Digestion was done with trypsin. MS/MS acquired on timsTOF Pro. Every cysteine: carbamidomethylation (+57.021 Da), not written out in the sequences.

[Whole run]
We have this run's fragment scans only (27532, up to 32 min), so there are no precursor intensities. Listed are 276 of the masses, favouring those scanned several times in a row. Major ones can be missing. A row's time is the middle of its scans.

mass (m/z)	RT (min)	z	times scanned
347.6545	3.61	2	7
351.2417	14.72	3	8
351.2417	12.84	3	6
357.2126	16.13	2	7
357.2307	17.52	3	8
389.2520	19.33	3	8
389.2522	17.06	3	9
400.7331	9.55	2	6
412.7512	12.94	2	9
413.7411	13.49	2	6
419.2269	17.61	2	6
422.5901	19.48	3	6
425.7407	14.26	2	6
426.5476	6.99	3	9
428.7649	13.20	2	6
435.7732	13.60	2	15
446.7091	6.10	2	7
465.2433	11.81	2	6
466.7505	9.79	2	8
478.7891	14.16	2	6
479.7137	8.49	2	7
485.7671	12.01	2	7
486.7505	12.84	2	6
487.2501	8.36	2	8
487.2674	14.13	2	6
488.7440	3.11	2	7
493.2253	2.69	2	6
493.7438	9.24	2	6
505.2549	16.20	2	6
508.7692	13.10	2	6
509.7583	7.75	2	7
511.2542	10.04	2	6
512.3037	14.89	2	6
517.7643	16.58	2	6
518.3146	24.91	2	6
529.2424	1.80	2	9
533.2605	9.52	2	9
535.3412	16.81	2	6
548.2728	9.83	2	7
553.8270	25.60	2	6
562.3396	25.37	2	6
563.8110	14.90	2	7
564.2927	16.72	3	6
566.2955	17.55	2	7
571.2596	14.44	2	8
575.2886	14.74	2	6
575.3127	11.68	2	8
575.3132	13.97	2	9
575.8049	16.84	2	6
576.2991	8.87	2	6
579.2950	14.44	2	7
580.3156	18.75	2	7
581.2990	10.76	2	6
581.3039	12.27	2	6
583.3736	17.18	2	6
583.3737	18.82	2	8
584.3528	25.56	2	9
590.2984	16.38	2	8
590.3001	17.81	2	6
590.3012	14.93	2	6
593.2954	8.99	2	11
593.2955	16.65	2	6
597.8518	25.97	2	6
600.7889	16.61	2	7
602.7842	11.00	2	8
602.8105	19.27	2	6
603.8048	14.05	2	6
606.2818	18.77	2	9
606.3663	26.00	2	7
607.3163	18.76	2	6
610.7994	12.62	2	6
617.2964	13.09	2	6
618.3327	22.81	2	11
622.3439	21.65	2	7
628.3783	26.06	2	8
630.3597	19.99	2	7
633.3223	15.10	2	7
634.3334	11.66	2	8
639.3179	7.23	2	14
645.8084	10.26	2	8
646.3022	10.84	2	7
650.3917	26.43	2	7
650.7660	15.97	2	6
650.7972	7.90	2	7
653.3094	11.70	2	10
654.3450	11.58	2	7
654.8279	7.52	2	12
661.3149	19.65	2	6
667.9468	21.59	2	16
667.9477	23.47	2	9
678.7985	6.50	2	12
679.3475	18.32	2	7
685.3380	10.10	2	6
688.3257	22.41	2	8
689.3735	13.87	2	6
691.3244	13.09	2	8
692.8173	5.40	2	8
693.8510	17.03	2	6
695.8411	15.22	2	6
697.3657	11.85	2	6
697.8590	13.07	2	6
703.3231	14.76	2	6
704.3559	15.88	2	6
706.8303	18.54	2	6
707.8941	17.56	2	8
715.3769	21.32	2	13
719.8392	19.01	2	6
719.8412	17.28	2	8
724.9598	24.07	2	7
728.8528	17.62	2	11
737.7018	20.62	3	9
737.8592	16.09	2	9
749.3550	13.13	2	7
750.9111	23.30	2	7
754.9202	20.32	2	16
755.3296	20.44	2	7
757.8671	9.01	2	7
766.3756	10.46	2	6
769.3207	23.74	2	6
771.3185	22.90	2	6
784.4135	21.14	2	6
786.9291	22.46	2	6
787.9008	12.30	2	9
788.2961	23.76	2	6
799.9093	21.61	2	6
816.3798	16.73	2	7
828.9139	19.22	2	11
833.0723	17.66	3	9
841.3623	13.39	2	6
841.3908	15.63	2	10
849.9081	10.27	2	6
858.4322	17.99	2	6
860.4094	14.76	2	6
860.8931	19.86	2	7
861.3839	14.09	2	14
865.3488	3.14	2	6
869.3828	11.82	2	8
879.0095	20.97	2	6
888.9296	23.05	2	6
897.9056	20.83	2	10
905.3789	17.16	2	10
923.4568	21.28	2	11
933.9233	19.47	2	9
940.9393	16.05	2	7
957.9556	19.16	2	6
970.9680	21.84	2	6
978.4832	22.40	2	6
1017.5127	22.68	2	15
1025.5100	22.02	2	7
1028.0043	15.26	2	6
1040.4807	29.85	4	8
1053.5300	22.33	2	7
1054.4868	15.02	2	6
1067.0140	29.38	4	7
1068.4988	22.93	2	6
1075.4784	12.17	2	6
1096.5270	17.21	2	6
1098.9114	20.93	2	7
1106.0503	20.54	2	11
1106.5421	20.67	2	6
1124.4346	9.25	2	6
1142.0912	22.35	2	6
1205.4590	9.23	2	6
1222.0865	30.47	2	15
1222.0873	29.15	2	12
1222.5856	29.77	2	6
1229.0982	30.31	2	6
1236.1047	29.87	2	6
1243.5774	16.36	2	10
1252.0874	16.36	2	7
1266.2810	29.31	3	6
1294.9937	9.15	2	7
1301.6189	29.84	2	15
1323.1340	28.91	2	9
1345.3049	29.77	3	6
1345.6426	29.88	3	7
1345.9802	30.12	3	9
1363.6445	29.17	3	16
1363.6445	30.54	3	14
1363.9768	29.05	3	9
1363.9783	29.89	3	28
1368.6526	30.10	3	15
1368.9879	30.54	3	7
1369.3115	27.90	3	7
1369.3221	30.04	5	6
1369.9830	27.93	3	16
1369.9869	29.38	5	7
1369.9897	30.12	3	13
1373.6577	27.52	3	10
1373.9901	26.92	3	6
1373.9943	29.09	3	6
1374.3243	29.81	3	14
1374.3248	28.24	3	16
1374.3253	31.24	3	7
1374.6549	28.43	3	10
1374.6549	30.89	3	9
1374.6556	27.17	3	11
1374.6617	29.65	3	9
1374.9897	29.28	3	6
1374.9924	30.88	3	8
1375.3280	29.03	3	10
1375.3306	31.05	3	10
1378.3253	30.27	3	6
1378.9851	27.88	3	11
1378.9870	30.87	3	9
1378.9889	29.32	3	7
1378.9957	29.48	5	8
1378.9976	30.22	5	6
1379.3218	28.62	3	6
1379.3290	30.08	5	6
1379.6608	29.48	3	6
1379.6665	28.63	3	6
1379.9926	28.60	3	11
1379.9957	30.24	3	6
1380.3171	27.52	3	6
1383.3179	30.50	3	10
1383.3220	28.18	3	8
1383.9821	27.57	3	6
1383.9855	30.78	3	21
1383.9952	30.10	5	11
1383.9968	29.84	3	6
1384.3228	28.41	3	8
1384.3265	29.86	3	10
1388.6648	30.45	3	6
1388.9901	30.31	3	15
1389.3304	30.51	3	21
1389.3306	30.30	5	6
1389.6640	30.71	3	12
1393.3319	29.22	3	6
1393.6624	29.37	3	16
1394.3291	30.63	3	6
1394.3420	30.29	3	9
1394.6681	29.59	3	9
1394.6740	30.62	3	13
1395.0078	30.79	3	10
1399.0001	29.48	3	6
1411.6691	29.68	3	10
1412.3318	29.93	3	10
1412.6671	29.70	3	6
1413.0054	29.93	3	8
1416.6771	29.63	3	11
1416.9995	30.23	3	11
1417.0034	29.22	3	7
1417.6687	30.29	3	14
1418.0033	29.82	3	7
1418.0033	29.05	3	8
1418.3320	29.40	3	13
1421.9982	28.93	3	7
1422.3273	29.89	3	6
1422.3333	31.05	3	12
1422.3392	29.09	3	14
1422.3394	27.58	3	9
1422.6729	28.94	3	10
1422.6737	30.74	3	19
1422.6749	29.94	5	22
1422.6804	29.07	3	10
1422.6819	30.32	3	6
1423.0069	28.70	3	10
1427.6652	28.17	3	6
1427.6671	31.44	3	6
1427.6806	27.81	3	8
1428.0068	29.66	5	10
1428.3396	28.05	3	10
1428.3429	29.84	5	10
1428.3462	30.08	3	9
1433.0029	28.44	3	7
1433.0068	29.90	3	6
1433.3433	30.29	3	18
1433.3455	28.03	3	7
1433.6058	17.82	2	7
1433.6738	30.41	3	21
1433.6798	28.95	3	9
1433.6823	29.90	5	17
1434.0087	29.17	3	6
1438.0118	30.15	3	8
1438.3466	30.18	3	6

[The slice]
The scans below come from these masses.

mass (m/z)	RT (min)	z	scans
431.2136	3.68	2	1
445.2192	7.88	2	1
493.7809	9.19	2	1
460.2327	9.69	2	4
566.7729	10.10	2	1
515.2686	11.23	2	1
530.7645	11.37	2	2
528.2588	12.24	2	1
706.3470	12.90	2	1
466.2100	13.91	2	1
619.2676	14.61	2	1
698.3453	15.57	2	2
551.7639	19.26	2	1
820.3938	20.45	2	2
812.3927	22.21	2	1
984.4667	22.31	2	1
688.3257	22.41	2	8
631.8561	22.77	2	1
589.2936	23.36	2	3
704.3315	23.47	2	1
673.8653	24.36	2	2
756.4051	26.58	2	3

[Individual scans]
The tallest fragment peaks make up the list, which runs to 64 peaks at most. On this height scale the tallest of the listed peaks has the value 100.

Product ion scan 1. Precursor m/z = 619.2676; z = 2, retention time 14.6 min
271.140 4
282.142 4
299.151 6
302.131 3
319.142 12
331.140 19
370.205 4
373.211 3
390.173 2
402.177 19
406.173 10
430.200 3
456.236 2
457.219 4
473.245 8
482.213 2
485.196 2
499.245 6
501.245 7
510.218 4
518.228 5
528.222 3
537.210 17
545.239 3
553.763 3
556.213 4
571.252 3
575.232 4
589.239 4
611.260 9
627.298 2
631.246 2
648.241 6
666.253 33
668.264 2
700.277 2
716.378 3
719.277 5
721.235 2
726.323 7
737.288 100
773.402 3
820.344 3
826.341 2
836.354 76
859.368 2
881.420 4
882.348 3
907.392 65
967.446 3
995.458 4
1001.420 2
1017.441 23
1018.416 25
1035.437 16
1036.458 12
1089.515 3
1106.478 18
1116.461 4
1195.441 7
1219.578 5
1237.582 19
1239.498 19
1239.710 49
Potential peptides: {"MAQAVAEMSHY": "secure, 99%"}
Peak labels: {"y2": 319.142, "y3": 406.173, "y4": 537.210, "y5": 666.253, "y6": 737.288, "y7": 836.354, "y8": 907.392, "y9": 1035.437, "y9^2": 518.228, "y10": 1106.478, "b3": 331.140, "b4": 402.177, "b5": 501.245, "y5-H2O": 648.241, "y6-H2O": 719.277, "y9-H2O": 1017.441, "y9-NH3": 1018.416, "y10-NH3^2": 545.239, "internal-AQA": 271.140, "internal-AQAV": 370.205}

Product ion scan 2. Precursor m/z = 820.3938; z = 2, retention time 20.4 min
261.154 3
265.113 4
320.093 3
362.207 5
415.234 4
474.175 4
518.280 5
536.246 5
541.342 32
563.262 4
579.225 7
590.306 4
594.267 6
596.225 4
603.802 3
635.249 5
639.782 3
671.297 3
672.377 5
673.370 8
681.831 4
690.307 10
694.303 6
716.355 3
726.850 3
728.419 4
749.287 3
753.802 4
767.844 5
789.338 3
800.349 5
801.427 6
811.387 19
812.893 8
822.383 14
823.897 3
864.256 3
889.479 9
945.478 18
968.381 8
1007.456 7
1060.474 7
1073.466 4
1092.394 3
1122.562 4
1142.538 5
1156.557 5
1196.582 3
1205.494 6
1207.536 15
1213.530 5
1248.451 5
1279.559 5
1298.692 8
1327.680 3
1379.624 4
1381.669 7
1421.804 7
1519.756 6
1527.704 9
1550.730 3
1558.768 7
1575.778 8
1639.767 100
Potential peptides: {"LFTAM(ox)DGSEMPGVIR": "secure, 99%"}
Peak labels: {"y5": 541.342, "y6": 672.377, "y7": 801.427, "y9": 945.478, "y11": 1207.536, "y12^2": 639.782, "y13": 1379.624, "y13^2": 690.307, "b2": 261.154, "b3": 362.207, "b9": 968.381, "b4-H2O": 415.234, "p-H2O^2": 811.387, "p": 1639.767}

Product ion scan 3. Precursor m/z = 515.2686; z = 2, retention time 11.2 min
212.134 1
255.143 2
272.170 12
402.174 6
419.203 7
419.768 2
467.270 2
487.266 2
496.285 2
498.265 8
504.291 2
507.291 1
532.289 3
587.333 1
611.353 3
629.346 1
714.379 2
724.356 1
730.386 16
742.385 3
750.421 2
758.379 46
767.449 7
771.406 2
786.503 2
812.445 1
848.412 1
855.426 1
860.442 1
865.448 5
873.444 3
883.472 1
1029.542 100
Potential peptides: {"FDRLPEPR": "probable, 90%"}
Peak labels: {"y2": 272.170, "y4": 498.265, "y5": 611.353, "y6": 767.449, "b3": 419.203, "b4": 532.289, "b5": 629.346, "b6": 758.379, "b7": 855.426, "y2-NH3": 255.143, "y6-NH3": 750.421, "y7-NH3": 865.448, "b3-NH3": 402.174, "a4": 504.291, "a6": 730.386, "p": 1029.542, "internal-RLPE": 496.285}

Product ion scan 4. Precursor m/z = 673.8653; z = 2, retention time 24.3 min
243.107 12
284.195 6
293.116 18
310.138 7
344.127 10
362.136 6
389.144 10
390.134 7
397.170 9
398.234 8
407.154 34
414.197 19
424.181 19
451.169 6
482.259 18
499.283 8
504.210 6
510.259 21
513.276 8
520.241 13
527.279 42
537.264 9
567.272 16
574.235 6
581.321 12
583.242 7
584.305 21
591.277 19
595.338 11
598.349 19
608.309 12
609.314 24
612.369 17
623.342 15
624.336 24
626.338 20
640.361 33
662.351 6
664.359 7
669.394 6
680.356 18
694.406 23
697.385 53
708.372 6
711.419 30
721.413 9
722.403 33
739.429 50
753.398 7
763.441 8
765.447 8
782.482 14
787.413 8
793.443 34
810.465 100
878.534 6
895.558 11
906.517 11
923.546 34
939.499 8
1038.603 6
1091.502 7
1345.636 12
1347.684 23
Potential peptides: {"LLGNELVAINQY": "secure, 99%"}
Peak labels: {"y2": 310.138, "y3": 424.181, "y4": 537.264, "b3": 284.195, "b4": 398.234, "b5": 527.279, "b6": 640.361, "b7": 739.429, "b8": 810.465, "b9": 923.546, "y2-NH3": 293.116, "y3-NH3": 407.154, "y4-NH3": 520.241, "y5-NH3": 591.277, "b5-NH3": 510.259, "b6-NH3": 623.342, "b7-H2O": 721.413, "b7-NH3": 722.403, "b8-NH3": 793.443, "b9-NH3": 906.517, "a5": 499.283, "a6": 612.369, "a9": 895.558, "internal-NQ": 243.107, "internal-LGNE": 414.197}

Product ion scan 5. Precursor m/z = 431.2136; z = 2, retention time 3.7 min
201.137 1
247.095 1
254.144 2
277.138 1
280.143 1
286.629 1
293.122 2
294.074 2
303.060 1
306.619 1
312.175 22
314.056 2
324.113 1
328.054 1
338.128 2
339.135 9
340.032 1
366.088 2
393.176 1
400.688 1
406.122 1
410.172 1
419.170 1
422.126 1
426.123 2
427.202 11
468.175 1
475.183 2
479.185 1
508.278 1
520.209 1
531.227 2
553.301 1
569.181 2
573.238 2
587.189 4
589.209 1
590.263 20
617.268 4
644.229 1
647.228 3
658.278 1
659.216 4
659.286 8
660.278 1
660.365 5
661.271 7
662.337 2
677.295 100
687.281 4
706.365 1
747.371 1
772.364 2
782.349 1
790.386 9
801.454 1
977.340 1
Potential peptides: {"ALSYDHR": "secure, 99%"}
Peak labels: {"y2": 312.175, "y3": 427.202, "y4": 590.263, "y5": 677.295, "y6": 790.386, "y3-NH3": 410.172, "y4-NH3": 573.238, "y4-H2O^2": 286.629, "y5-H2O": 659.286, "y6-H2O": 772.364}

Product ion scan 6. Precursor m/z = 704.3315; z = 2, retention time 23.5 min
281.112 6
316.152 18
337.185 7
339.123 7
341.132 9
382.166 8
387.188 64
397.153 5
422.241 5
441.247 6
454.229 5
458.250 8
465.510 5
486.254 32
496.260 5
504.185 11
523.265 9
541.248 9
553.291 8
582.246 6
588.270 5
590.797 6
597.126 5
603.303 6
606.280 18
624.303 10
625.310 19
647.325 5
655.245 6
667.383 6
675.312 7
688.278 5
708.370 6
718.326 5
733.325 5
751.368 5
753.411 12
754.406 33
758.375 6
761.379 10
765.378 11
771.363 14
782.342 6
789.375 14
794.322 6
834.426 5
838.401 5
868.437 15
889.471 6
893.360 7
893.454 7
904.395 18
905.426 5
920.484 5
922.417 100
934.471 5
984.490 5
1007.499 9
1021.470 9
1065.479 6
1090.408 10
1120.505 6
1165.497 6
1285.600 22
Potential peptides: {"SEVAVPGIDASTFD": "secure, 99%"}
Peak labels: {"y2": 281.112, "y3": 382.166, "y6": 655.245, "y9": 922.417, "y10": 1021.470, "b3": 316.152, "b4": 387.188, "b5": 486.254, "b8": 753.411, "b9": 868.437, "y9-H2O": 904.395, "internal-PGIDA": 454.229}

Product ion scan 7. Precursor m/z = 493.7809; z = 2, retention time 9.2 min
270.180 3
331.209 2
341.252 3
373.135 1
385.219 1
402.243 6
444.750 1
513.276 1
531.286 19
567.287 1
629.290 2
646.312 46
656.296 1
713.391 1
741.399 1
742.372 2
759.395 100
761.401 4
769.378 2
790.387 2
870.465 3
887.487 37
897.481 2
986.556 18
Potential peptides: {"VKLDEAGVR": "secure, 99%"}
Peak labels: {"y3": 331.209, "y4": 402.243, "y5": 531.286, "y6": 646.312, "y7": 759.395, "y8": 887.487, "b3": 341.252, "y4-NH3": 385.219, "y5-H2O": 513.276, "y6-NH3": 629.290, "y7-NH3": 742.372, "y8-NH3": 870.465, "p": 986.556, "internal-DEAG": 373.135}

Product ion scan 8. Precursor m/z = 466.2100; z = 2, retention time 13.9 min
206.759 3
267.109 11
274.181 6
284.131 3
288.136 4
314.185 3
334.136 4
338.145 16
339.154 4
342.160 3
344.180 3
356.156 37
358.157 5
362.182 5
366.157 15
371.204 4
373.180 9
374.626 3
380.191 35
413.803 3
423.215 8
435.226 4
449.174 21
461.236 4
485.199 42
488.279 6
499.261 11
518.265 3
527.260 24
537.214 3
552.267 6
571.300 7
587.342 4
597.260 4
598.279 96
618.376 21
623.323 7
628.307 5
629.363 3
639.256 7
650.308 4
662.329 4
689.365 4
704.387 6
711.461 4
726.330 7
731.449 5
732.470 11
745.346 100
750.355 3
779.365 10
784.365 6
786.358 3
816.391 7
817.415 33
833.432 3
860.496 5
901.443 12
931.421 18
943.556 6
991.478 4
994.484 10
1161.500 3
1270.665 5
Potential peptides: {"DAFLEHAE": "secure, 99%"}
Peak labels: {"y3": 356.156, "y4": 485.199, "y5": 598.279, "y6": 745.346, "y6^2": 373.180, "y7": 816.391, "b3": 334.136, "b7": 784.365, "y3-H2O": 338.145, "p": 931.421, "internal-EH": 267.109, "internal-LEH-H2O": 362.182, "internal-LEH": 380.191, "internal-AFLE": 461.236, "internal-FLEH": 527.260}

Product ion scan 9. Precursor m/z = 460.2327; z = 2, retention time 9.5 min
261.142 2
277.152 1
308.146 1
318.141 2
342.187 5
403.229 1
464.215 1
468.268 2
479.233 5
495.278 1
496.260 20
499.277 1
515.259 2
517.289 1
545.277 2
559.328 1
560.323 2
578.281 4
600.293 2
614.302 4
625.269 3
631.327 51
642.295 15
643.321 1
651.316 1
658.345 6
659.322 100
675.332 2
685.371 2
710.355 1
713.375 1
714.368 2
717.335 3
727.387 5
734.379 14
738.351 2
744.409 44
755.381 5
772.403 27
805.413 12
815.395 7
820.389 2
Potential peptides: {"NARPGYLE": "secure, 99%"}
Peak labels: {"y2": 261.142, "y5": 578.281, "y6": 734.379, "y7": 805.413, "b3": 342.187, "b5": 496.260, "b6": 659.322, "b7": 772.403, "b5-NH3": 479.233, "b6-NH3": 642.295, "b7-NH3": 755.381, "a5": 468.268, "a6": 631.327, "a7": 744.409, "internal-YL": 277.152, "internal-PGY": 318.141}

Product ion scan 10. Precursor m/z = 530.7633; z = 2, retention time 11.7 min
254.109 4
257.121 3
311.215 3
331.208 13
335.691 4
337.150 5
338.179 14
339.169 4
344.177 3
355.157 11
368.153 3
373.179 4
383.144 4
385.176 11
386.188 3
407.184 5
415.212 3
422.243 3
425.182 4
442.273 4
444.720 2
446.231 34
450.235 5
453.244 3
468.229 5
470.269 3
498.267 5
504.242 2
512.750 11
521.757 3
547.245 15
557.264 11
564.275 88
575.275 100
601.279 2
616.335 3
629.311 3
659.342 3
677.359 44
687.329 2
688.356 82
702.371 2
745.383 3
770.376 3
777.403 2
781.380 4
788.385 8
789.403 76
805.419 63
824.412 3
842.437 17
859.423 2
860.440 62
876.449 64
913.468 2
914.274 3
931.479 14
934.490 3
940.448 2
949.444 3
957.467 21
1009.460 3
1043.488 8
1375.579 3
Potential peptides: {"EAATLEDVGR": "secure, 99%"}
Peak labels: {"y3": 331.208, "y4": 446.231, "y5": 575.275, "y6": 688.356, "y7": 789.403, "y8": 860.440, "y9": 931.479, "y5-H2O": 557.264, "y8-H2O": 842.437, "y9-H2O": 913.468, "b3-H2O": 254.109, "b4-H2O": 355.157, "p-H2O^2": 521.757, "internal-TLE": 344.177}

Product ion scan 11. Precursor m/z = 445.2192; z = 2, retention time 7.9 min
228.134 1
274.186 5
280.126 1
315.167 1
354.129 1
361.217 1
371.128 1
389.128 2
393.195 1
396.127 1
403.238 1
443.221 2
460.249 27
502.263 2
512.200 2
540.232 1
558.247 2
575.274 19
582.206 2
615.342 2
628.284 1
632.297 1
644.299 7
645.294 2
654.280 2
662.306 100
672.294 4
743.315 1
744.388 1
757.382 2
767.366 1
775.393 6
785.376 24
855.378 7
Potential peptides: {"NLSDGEVR": "secure, 99%"}
Peak labels: {"y2": 274.186, "y4": 460.249, "y5": 575.274, "y6": 662.306, "y7": 775.393, "b2": 228.134, "b3": 315.167, "y4-NH3": 443.221, "y5-NH3": 558.247, "y6-H2O": 644.299, "y7-H2O": 757.382, "internal-SDGE": 389.128}

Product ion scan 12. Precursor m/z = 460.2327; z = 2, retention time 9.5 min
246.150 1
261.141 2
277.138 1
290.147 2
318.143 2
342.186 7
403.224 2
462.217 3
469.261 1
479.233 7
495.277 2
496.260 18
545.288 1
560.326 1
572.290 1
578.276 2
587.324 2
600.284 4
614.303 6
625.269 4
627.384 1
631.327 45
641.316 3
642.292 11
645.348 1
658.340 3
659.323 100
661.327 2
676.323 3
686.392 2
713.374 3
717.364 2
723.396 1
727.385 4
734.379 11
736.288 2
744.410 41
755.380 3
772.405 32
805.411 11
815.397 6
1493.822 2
Same precursor as scan 9 and at about the same time. The peaks in common include that scan's b3, b5, b6, b7, y2, y5, y6 and y7.
Potential peptides: {"NARPGYLE": "secure, 99%"}
Peak labels: {"y2": 261.141, "y5": 578.276, "y6": 734.379, "y7": 805.411, "b3": 342.186, "b5": 496.260, "b6": 659.323, "b7": 772.405, "b5-NH3": 479.233, "b6-H2O": 641.316, "b6-NH3": 642.292, "b7-NH3": 755.380, "a6": 631.327, "a7": 744.410, "internal-PGY": 318.143}

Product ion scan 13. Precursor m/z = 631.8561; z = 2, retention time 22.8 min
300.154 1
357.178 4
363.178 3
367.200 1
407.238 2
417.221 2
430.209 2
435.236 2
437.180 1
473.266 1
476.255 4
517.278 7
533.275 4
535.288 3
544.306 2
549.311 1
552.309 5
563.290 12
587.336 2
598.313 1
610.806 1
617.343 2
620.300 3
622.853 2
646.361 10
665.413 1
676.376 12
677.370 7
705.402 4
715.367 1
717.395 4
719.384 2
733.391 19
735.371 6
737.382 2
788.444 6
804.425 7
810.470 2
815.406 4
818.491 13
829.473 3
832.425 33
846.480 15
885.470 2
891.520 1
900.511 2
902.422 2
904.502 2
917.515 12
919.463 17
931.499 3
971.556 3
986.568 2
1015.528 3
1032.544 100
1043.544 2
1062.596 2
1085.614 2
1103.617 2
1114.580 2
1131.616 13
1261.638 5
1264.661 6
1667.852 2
Potential peptides: {"LRVAM(ox)ISMGGVL": "uncertain, 40%"}
Peak labels: {"y5": 476.255, "y6": 563.290, "y7": 676.376, "b5": 587.336, "b10": 1032.544, "b11": 1131.616, "b10-NH3": 1015.528, "b11-NH3": 1114.580, "a11": 1103.617, "p-H2O^2": 622.853}

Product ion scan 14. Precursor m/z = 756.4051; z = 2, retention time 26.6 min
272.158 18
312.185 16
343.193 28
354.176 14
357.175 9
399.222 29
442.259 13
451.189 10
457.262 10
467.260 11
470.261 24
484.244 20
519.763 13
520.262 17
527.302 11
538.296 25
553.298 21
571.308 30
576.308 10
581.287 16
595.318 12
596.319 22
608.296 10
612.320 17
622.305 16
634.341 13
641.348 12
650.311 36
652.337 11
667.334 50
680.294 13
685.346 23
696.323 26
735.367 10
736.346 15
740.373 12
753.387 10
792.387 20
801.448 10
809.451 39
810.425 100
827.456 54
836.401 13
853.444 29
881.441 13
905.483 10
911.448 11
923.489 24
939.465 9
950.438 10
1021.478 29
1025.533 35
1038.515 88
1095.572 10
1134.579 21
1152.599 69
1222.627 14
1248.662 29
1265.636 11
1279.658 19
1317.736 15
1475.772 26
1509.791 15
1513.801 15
Potential peptides: {"DLLGATNPANALAGTL": "secure, 99%"}
Peak labels: {"y9": 827.456, "b4": 399.222, "b5": 470.261, "b6": 571.308, "b7": 685.346, "b9": 853.444, "b11": 1038.515, "b13": 1222.627, "b14": 1279.658, "y3-H2O": 272.158, "y4-H2O": 343.193, "y9-H2O": 809.451, "y9-NH3": 810.425, "y10-H2O": 923.489, "y11-NH3": 1025.533, "y12-H2O": 1095.572, "y13-H2O": 1152.599, "b6-H2O": 553.298, "b7-H2O": 667.334, "b9-NH3": 836.401, "b11-NH3": 1021.478, "b12-NH3": 1134.579, "internal-PANA": 354.176, "internal-PANAL": 467.260, "internal-PANALA": 538.296}

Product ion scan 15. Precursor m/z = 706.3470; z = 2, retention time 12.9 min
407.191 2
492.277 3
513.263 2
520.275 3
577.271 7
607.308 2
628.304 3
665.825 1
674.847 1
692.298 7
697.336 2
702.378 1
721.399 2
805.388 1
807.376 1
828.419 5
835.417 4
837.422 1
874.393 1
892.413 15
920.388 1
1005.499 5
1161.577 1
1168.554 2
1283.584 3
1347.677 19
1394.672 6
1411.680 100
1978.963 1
Potential peptides: {"KDYISIDSPM(ox)AR": "secure, 99%"}
Peak labels: {"y5": 577.271, "y6": 692.298, "y7": 805.388, "y8": 892.413, "y9": 1005.499, "y10": 1168.554, "y11": 1283.584, "b3": 407.191, "b4": 520.275, "b5": 607.308, "b7": 835.417, "y6-CH4SO": 628.304, "y8-CH4SO": 828.419, "y8-H2O": 874.393, "b6-H2O": 702.378, "a4": 492.277, "p-H2O^2": 697.336, "p": 1411.680}

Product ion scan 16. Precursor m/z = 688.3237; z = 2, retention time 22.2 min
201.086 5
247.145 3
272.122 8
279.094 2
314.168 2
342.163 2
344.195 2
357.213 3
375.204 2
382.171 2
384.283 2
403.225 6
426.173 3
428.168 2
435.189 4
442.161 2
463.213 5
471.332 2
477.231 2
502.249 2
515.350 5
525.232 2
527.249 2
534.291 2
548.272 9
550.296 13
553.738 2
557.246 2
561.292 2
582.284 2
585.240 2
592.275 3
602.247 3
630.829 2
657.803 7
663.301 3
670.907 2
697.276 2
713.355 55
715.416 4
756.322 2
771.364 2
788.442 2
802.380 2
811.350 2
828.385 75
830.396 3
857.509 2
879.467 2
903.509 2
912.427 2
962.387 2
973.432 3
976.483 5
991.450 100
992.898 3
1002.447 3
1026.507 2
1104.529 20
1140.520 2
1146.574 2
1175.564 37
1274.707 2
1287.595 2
Potential peptides: {"AEALYDYFVER": "secure, 99%"}
Peak labels: {"y3": 403.225, "y4": 550.296, "y5": 713.355, "y6": 828.385, "y7": 991.450, "y8": 1104.529, "y9": 1175.564, "b2": 201.086, "b3": 272.122, "b5": 548.272, "b6": 663.301, "b8": 973.432, "y6-NH3": 811.350, "y10-NH3": 1287.595, "internal-FV": 247.145, "internal-YD": 279.094, "internal-EAL": 314.168, "internal-YDY": 442.161, "internal-ALYD": 463.213, "internal-EALY": 477.231, "internal-DYFV": 525.232}

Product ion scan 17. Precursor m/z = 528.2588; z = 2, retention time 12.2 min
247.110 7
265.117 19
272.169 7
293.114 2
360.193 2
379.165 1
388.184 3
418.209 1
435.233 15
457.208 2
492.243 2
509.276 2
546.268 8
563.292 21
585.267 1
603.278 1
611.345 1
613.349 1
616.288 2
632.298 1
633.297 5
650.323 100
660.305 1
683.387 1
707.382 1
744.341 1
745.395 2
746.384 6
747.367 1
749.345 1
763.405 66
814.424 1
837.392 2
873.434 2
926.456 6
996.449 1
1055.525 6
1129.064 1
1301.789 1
Potential peptides: {"EYLSQYPR": "secure, 99%"}
Peak labels: {"y2": 272.169, "y3": 435.233, "y4": 563.292, "y5": 650.323, "y6": 763.405, "b2": 293.114, "y3-NH3": 418.209, "y4-NH3": 546.268, "y5-NH3": 633.297, "y6-H2O": 745.395, "y6-NH3": 746.384, "b3-H2O": 388.184, "b5-H2O": 603.278, "a2": 265.117, "internal-YLSQ": 492.243}

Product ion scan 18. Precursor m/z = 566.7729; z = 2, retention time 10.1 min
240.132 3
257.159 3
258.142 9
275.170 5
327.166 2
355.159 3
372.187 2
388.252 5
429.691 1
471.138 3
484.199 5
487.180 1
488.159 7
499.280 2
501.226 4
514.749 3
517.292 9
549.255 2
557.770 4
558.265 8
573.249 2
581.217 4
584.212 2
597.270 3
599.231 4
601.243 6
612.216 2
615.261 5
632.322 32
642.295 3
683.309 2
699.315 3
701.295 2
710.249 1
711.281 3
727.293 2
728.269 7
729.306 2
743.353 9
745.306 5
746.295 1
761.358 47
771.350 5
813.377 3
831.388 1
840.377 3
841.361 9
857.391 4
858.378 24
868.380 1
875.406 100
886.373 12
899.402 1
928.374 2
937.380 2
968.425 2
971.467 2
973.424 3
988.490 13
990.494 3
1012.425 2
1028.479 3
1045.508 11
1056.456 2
Potential peptides: {"SGLNEDEIQK": "secure, 99%"}
Peak labels: {"y2": 275.170, "y3": 388.252, "y4": 517.292, "y5": 632.322, "y6": 761.358, "y7": 875.406, "y8": 988.490, "y9": 1045.508, "b3": 258.142, "b4": 372.187, "b5": 501.226, "b7": 745.306, "b8": 858.378, "y2-H2O": 257.159, "y4-H2O": 499.280, "y6-H2O": 743.353, "y7-H2O": 857.391, "y7-NH3^2": 429.691, "y8-NH3": 971.467, "y9-NH3": 1028.479, "y9-NH3^2": 514.749, "b3-H2O": 240.132, "b4-NH3": 355.159, "b5-NH3": 484.199, "b6-NH3": 599.231, "b7-H2O": 727.293, "b7-NH3": 728.269, "b8-H2O": 840.377, "b8-NH3": 841.361, "b9-H2O": 968.425, "p-H2O^2": 557.770, "p-NH3^2": 558.265, "internal-NEDE": 488.159}

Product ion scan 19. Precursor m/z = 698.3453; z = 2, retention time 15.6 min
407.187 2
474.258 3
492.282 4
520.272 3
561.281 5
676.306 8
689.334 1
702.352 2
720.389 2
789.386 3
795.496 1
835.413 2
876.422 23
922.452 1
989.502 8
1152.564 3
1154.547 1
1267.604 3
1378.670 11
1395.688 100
Compared with scan 15, this peptide measures about 16.00 Da lighter. Shared peaks include that scan's b3, b4 and b7. Shifted by that mass: that scan's y5 to 561.281, y6 to 676.306, y7 to 789.386, y8 to 876.422, y9 to 989.502.
Potential peptides: {"KDYISIDSPMAR": "secure, 99%"}
Peak labels: {"y5": 561.281, "y6": 676.306, "y7": 789.386, "y8": 876.422, "y9": 989.502, "y10": 1152.564, "y11": 1267.604, "b3": 407.187, "b4": 520.272, "b6": 720.389, "b7": 835.413, "b8": 922.452, "a4": 492.282, "p-H2O^2": 689.334, "p": 1395.688}

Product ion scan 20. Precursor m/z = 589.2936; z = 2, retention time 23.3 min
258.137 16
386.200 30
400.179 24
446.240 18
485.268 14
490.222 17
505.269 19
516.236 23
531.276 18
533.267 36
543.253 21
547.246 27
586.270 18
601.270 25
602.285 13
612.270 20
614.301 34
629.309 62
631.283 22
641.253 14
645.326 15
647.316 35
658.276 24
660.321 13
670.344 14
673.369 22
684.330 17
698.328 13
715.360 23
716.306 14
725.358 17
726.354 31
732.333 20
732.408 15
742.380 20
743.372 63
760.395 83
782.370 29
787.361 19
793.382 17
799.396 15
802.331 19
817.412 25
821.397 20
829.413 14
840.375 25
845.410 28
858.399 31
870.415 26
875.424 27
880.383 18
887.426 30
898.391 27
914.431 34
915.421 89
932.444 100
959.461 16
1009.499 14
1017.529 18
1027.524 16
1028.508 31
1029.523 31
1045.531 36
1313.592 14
Potential peptides: {"SLGQFNLDGIN": "secure, 99%"}
Peak labels: {"y5": 531.276, "y6": 645.326, "b4": 386.200, "b5": 533.267, "b6": 647.316, "b7": 760.395, "b8": 875.424, "b9": 932.444, "b10": 1045.531, "y4-H2O": 400.179, "y9-H2O": 959.461, "b5-NH3": 516.236, "b6-H2O": 629.309, "b7-H2O": 742.380, "b7-NH3": 743.372, "b8-NH3": 858.399, "b9-H2O": 914.431, "b9-NH3": 915.421, "b10-H2O": 1027.524, "b10-NH3": 1028.508, "a10": 1017.529, "internal-LGQF": 446.240}

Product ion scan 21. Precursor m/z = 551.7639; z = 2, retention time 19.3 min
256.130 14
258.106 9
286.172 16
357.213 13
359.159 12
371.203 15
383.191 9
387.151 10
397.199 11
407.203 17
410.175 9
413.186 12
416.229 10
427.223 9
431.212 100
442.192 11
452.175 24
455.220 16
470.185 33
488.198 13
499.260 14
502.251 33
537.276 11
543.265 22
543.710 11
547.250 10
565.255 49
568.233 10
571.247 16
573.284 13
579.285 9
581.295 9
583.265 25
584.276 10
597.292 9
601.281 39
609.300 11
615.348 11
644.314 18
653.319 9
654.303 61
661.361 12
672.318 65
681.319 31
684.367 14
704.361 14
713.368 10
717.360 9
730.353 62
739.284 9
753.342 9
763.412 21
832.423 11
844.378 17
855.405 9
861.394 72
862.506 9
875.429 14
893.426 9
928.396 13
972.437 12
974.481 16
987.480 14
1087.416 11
Potential peptides: {"EGEATLAPSLD": "favoured, 80%"}
Peak labels: {"y4": 431.212, "y5": 502.251, "b4": 387.151, "b5": 488.198, "b6": 601.281, "b7": 672.318, "b5-H2O": 470.185, "b6-H2O": 583.265, "b7-H2O": 654.303, "a6": 573.284, "internal-APS": 256.130, "internal-GEA": 258.106, "internal-ATLA": 357.213}

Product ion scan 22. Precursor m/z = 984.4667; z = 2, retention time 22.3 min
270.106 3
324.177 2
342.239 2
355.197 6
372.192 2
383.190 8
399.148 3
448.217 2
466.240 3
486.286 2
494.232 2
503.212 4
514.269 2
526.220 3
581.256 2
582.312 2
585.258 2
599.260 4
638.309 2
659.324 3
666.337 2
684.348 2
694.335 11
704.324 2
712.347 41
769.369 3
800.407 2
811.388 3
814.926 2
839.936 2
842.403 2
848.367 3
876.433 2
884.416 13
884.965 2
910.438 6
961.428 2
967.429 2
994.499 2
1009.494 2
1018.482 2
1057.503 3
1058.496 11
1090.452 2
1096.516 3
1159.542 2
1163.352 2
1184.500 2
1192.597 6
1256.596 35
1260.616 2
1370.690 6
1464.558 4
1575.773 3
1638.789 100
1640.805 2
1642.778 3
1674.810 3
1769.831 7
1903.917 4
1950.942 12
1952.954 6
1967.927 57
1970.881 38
Potential peptides: {"SIEPGDIPTPLM(ox)AEYYR": "secure, 99%"}
Peak labels: {"y6": 848.367, "y7": 961.428, "y8": 1058.496, "y9": 1159.542, "y10": 1256.596, "y14": 1638.789, "y15^2": 884.416, "b6": 599.260, "b7": 712.347, "b9": 910.438, "y8-CH4SO": 994.499, "y10-CH4SO": 1192.597, "y14-NH3^2": 811.388, "b6-H2O": 581.256, "b7-H2O": 694.335, "p": 1967.927, "internal-PGD": 270.106, "internal-PGDI": 383.190, "internal-EPGD": 399.148}

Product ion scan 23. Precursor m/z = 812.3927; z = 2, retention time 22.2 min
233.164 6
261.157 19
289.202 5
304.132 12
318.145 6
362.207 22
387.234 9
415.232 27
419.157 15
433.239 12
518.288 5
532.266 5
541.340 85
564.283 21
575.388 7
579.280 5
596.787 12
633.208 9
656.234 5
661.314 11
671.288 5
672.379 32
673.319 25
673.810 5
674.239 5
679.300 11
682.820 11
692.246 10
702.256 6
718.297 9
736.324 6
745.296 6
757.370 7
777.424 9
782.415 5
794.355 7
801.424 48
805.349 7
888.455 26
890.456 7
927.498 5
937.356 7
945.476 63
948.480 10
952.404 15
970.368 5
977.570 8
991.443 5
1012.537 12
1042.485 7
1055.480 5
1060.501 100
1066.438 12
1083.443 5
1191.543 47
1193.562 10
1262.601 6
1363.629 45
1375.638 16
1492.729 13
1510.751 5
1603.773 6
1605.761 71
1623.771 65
Compared with scan 2, the neutral mass is about 16.00 Da lighter. Shared peaks include scan 2's b2, b3, y5, y6, y7 and y9. Shifted by that mass: scan 2's y11 to 1191.543, y13 to 1363.629.
Potential peptides: {"LFTAMDGSEMPGVIR": "secure, 99%"}
Peak labels: {"y5": 541.340, "y6": 672.379, "y7": 801.424, "y8": 888.455, "y9": 945.476, "y10": 1060.501, "y11": 1191.543, "y12": 1262.601, "y13": 1363.629, "b2": 261.157, "b3": 362.207, "b4": 433.239, "b5": 564.283, "b6": 679.300, "b7": 736.324, "b9": 952.404, "b10": 1083.443, "y10-H2O": 1042.485, "y13-H2O^2": 673.319, "y13-NH3^2": 673.810, "b4-H2O": 415.232, "b8-H2O": 805.349, "a2": 233.164, "p": 1623.771, "internal-TAM": 304.132, "internal-TAMD": 419.157}

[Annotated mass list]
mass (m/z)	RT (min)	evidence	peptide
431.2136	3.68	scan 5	ALSYDHR
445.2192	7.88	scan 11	NLSDGEVR
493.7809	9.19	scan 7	VKLDEAGVR
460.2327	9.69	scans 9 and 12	NARPGYLE
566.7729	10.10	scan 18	SGLNEDEIQK
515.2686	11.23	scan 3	FDRLPEPR
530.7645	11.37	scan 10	EAATLEDVGR
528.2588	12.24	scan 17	EYLSQYPR
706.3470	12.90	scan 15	KDYISIDSPM(ox)AR
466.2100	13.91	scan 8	DAFLEHAE
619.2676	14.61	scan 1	MAQAVAEMSHY
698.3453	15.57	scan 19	KDYISIDSPMAR
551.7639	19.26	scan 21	EGEATLAPSLD (uncertain)
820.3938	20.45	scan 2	LFTAM(ox)DGSEMPGVIR
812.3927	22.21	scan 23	LFTAMDGSEMPGVIR
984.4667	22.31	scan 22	SIEPGDIPTPLM(ox)AEYYR
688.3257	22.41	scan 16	AEALYDYFVER
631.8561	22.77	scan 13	LRVAM(ox)ISMGGVL (only a guess)
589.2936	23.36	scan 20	SLGQFNLDGIN
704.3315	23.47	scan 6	SEVAVPGIDASTFD
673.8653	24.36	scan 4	LLGNELVAINQY
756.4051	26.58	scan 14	DLLGATNPANALAGTL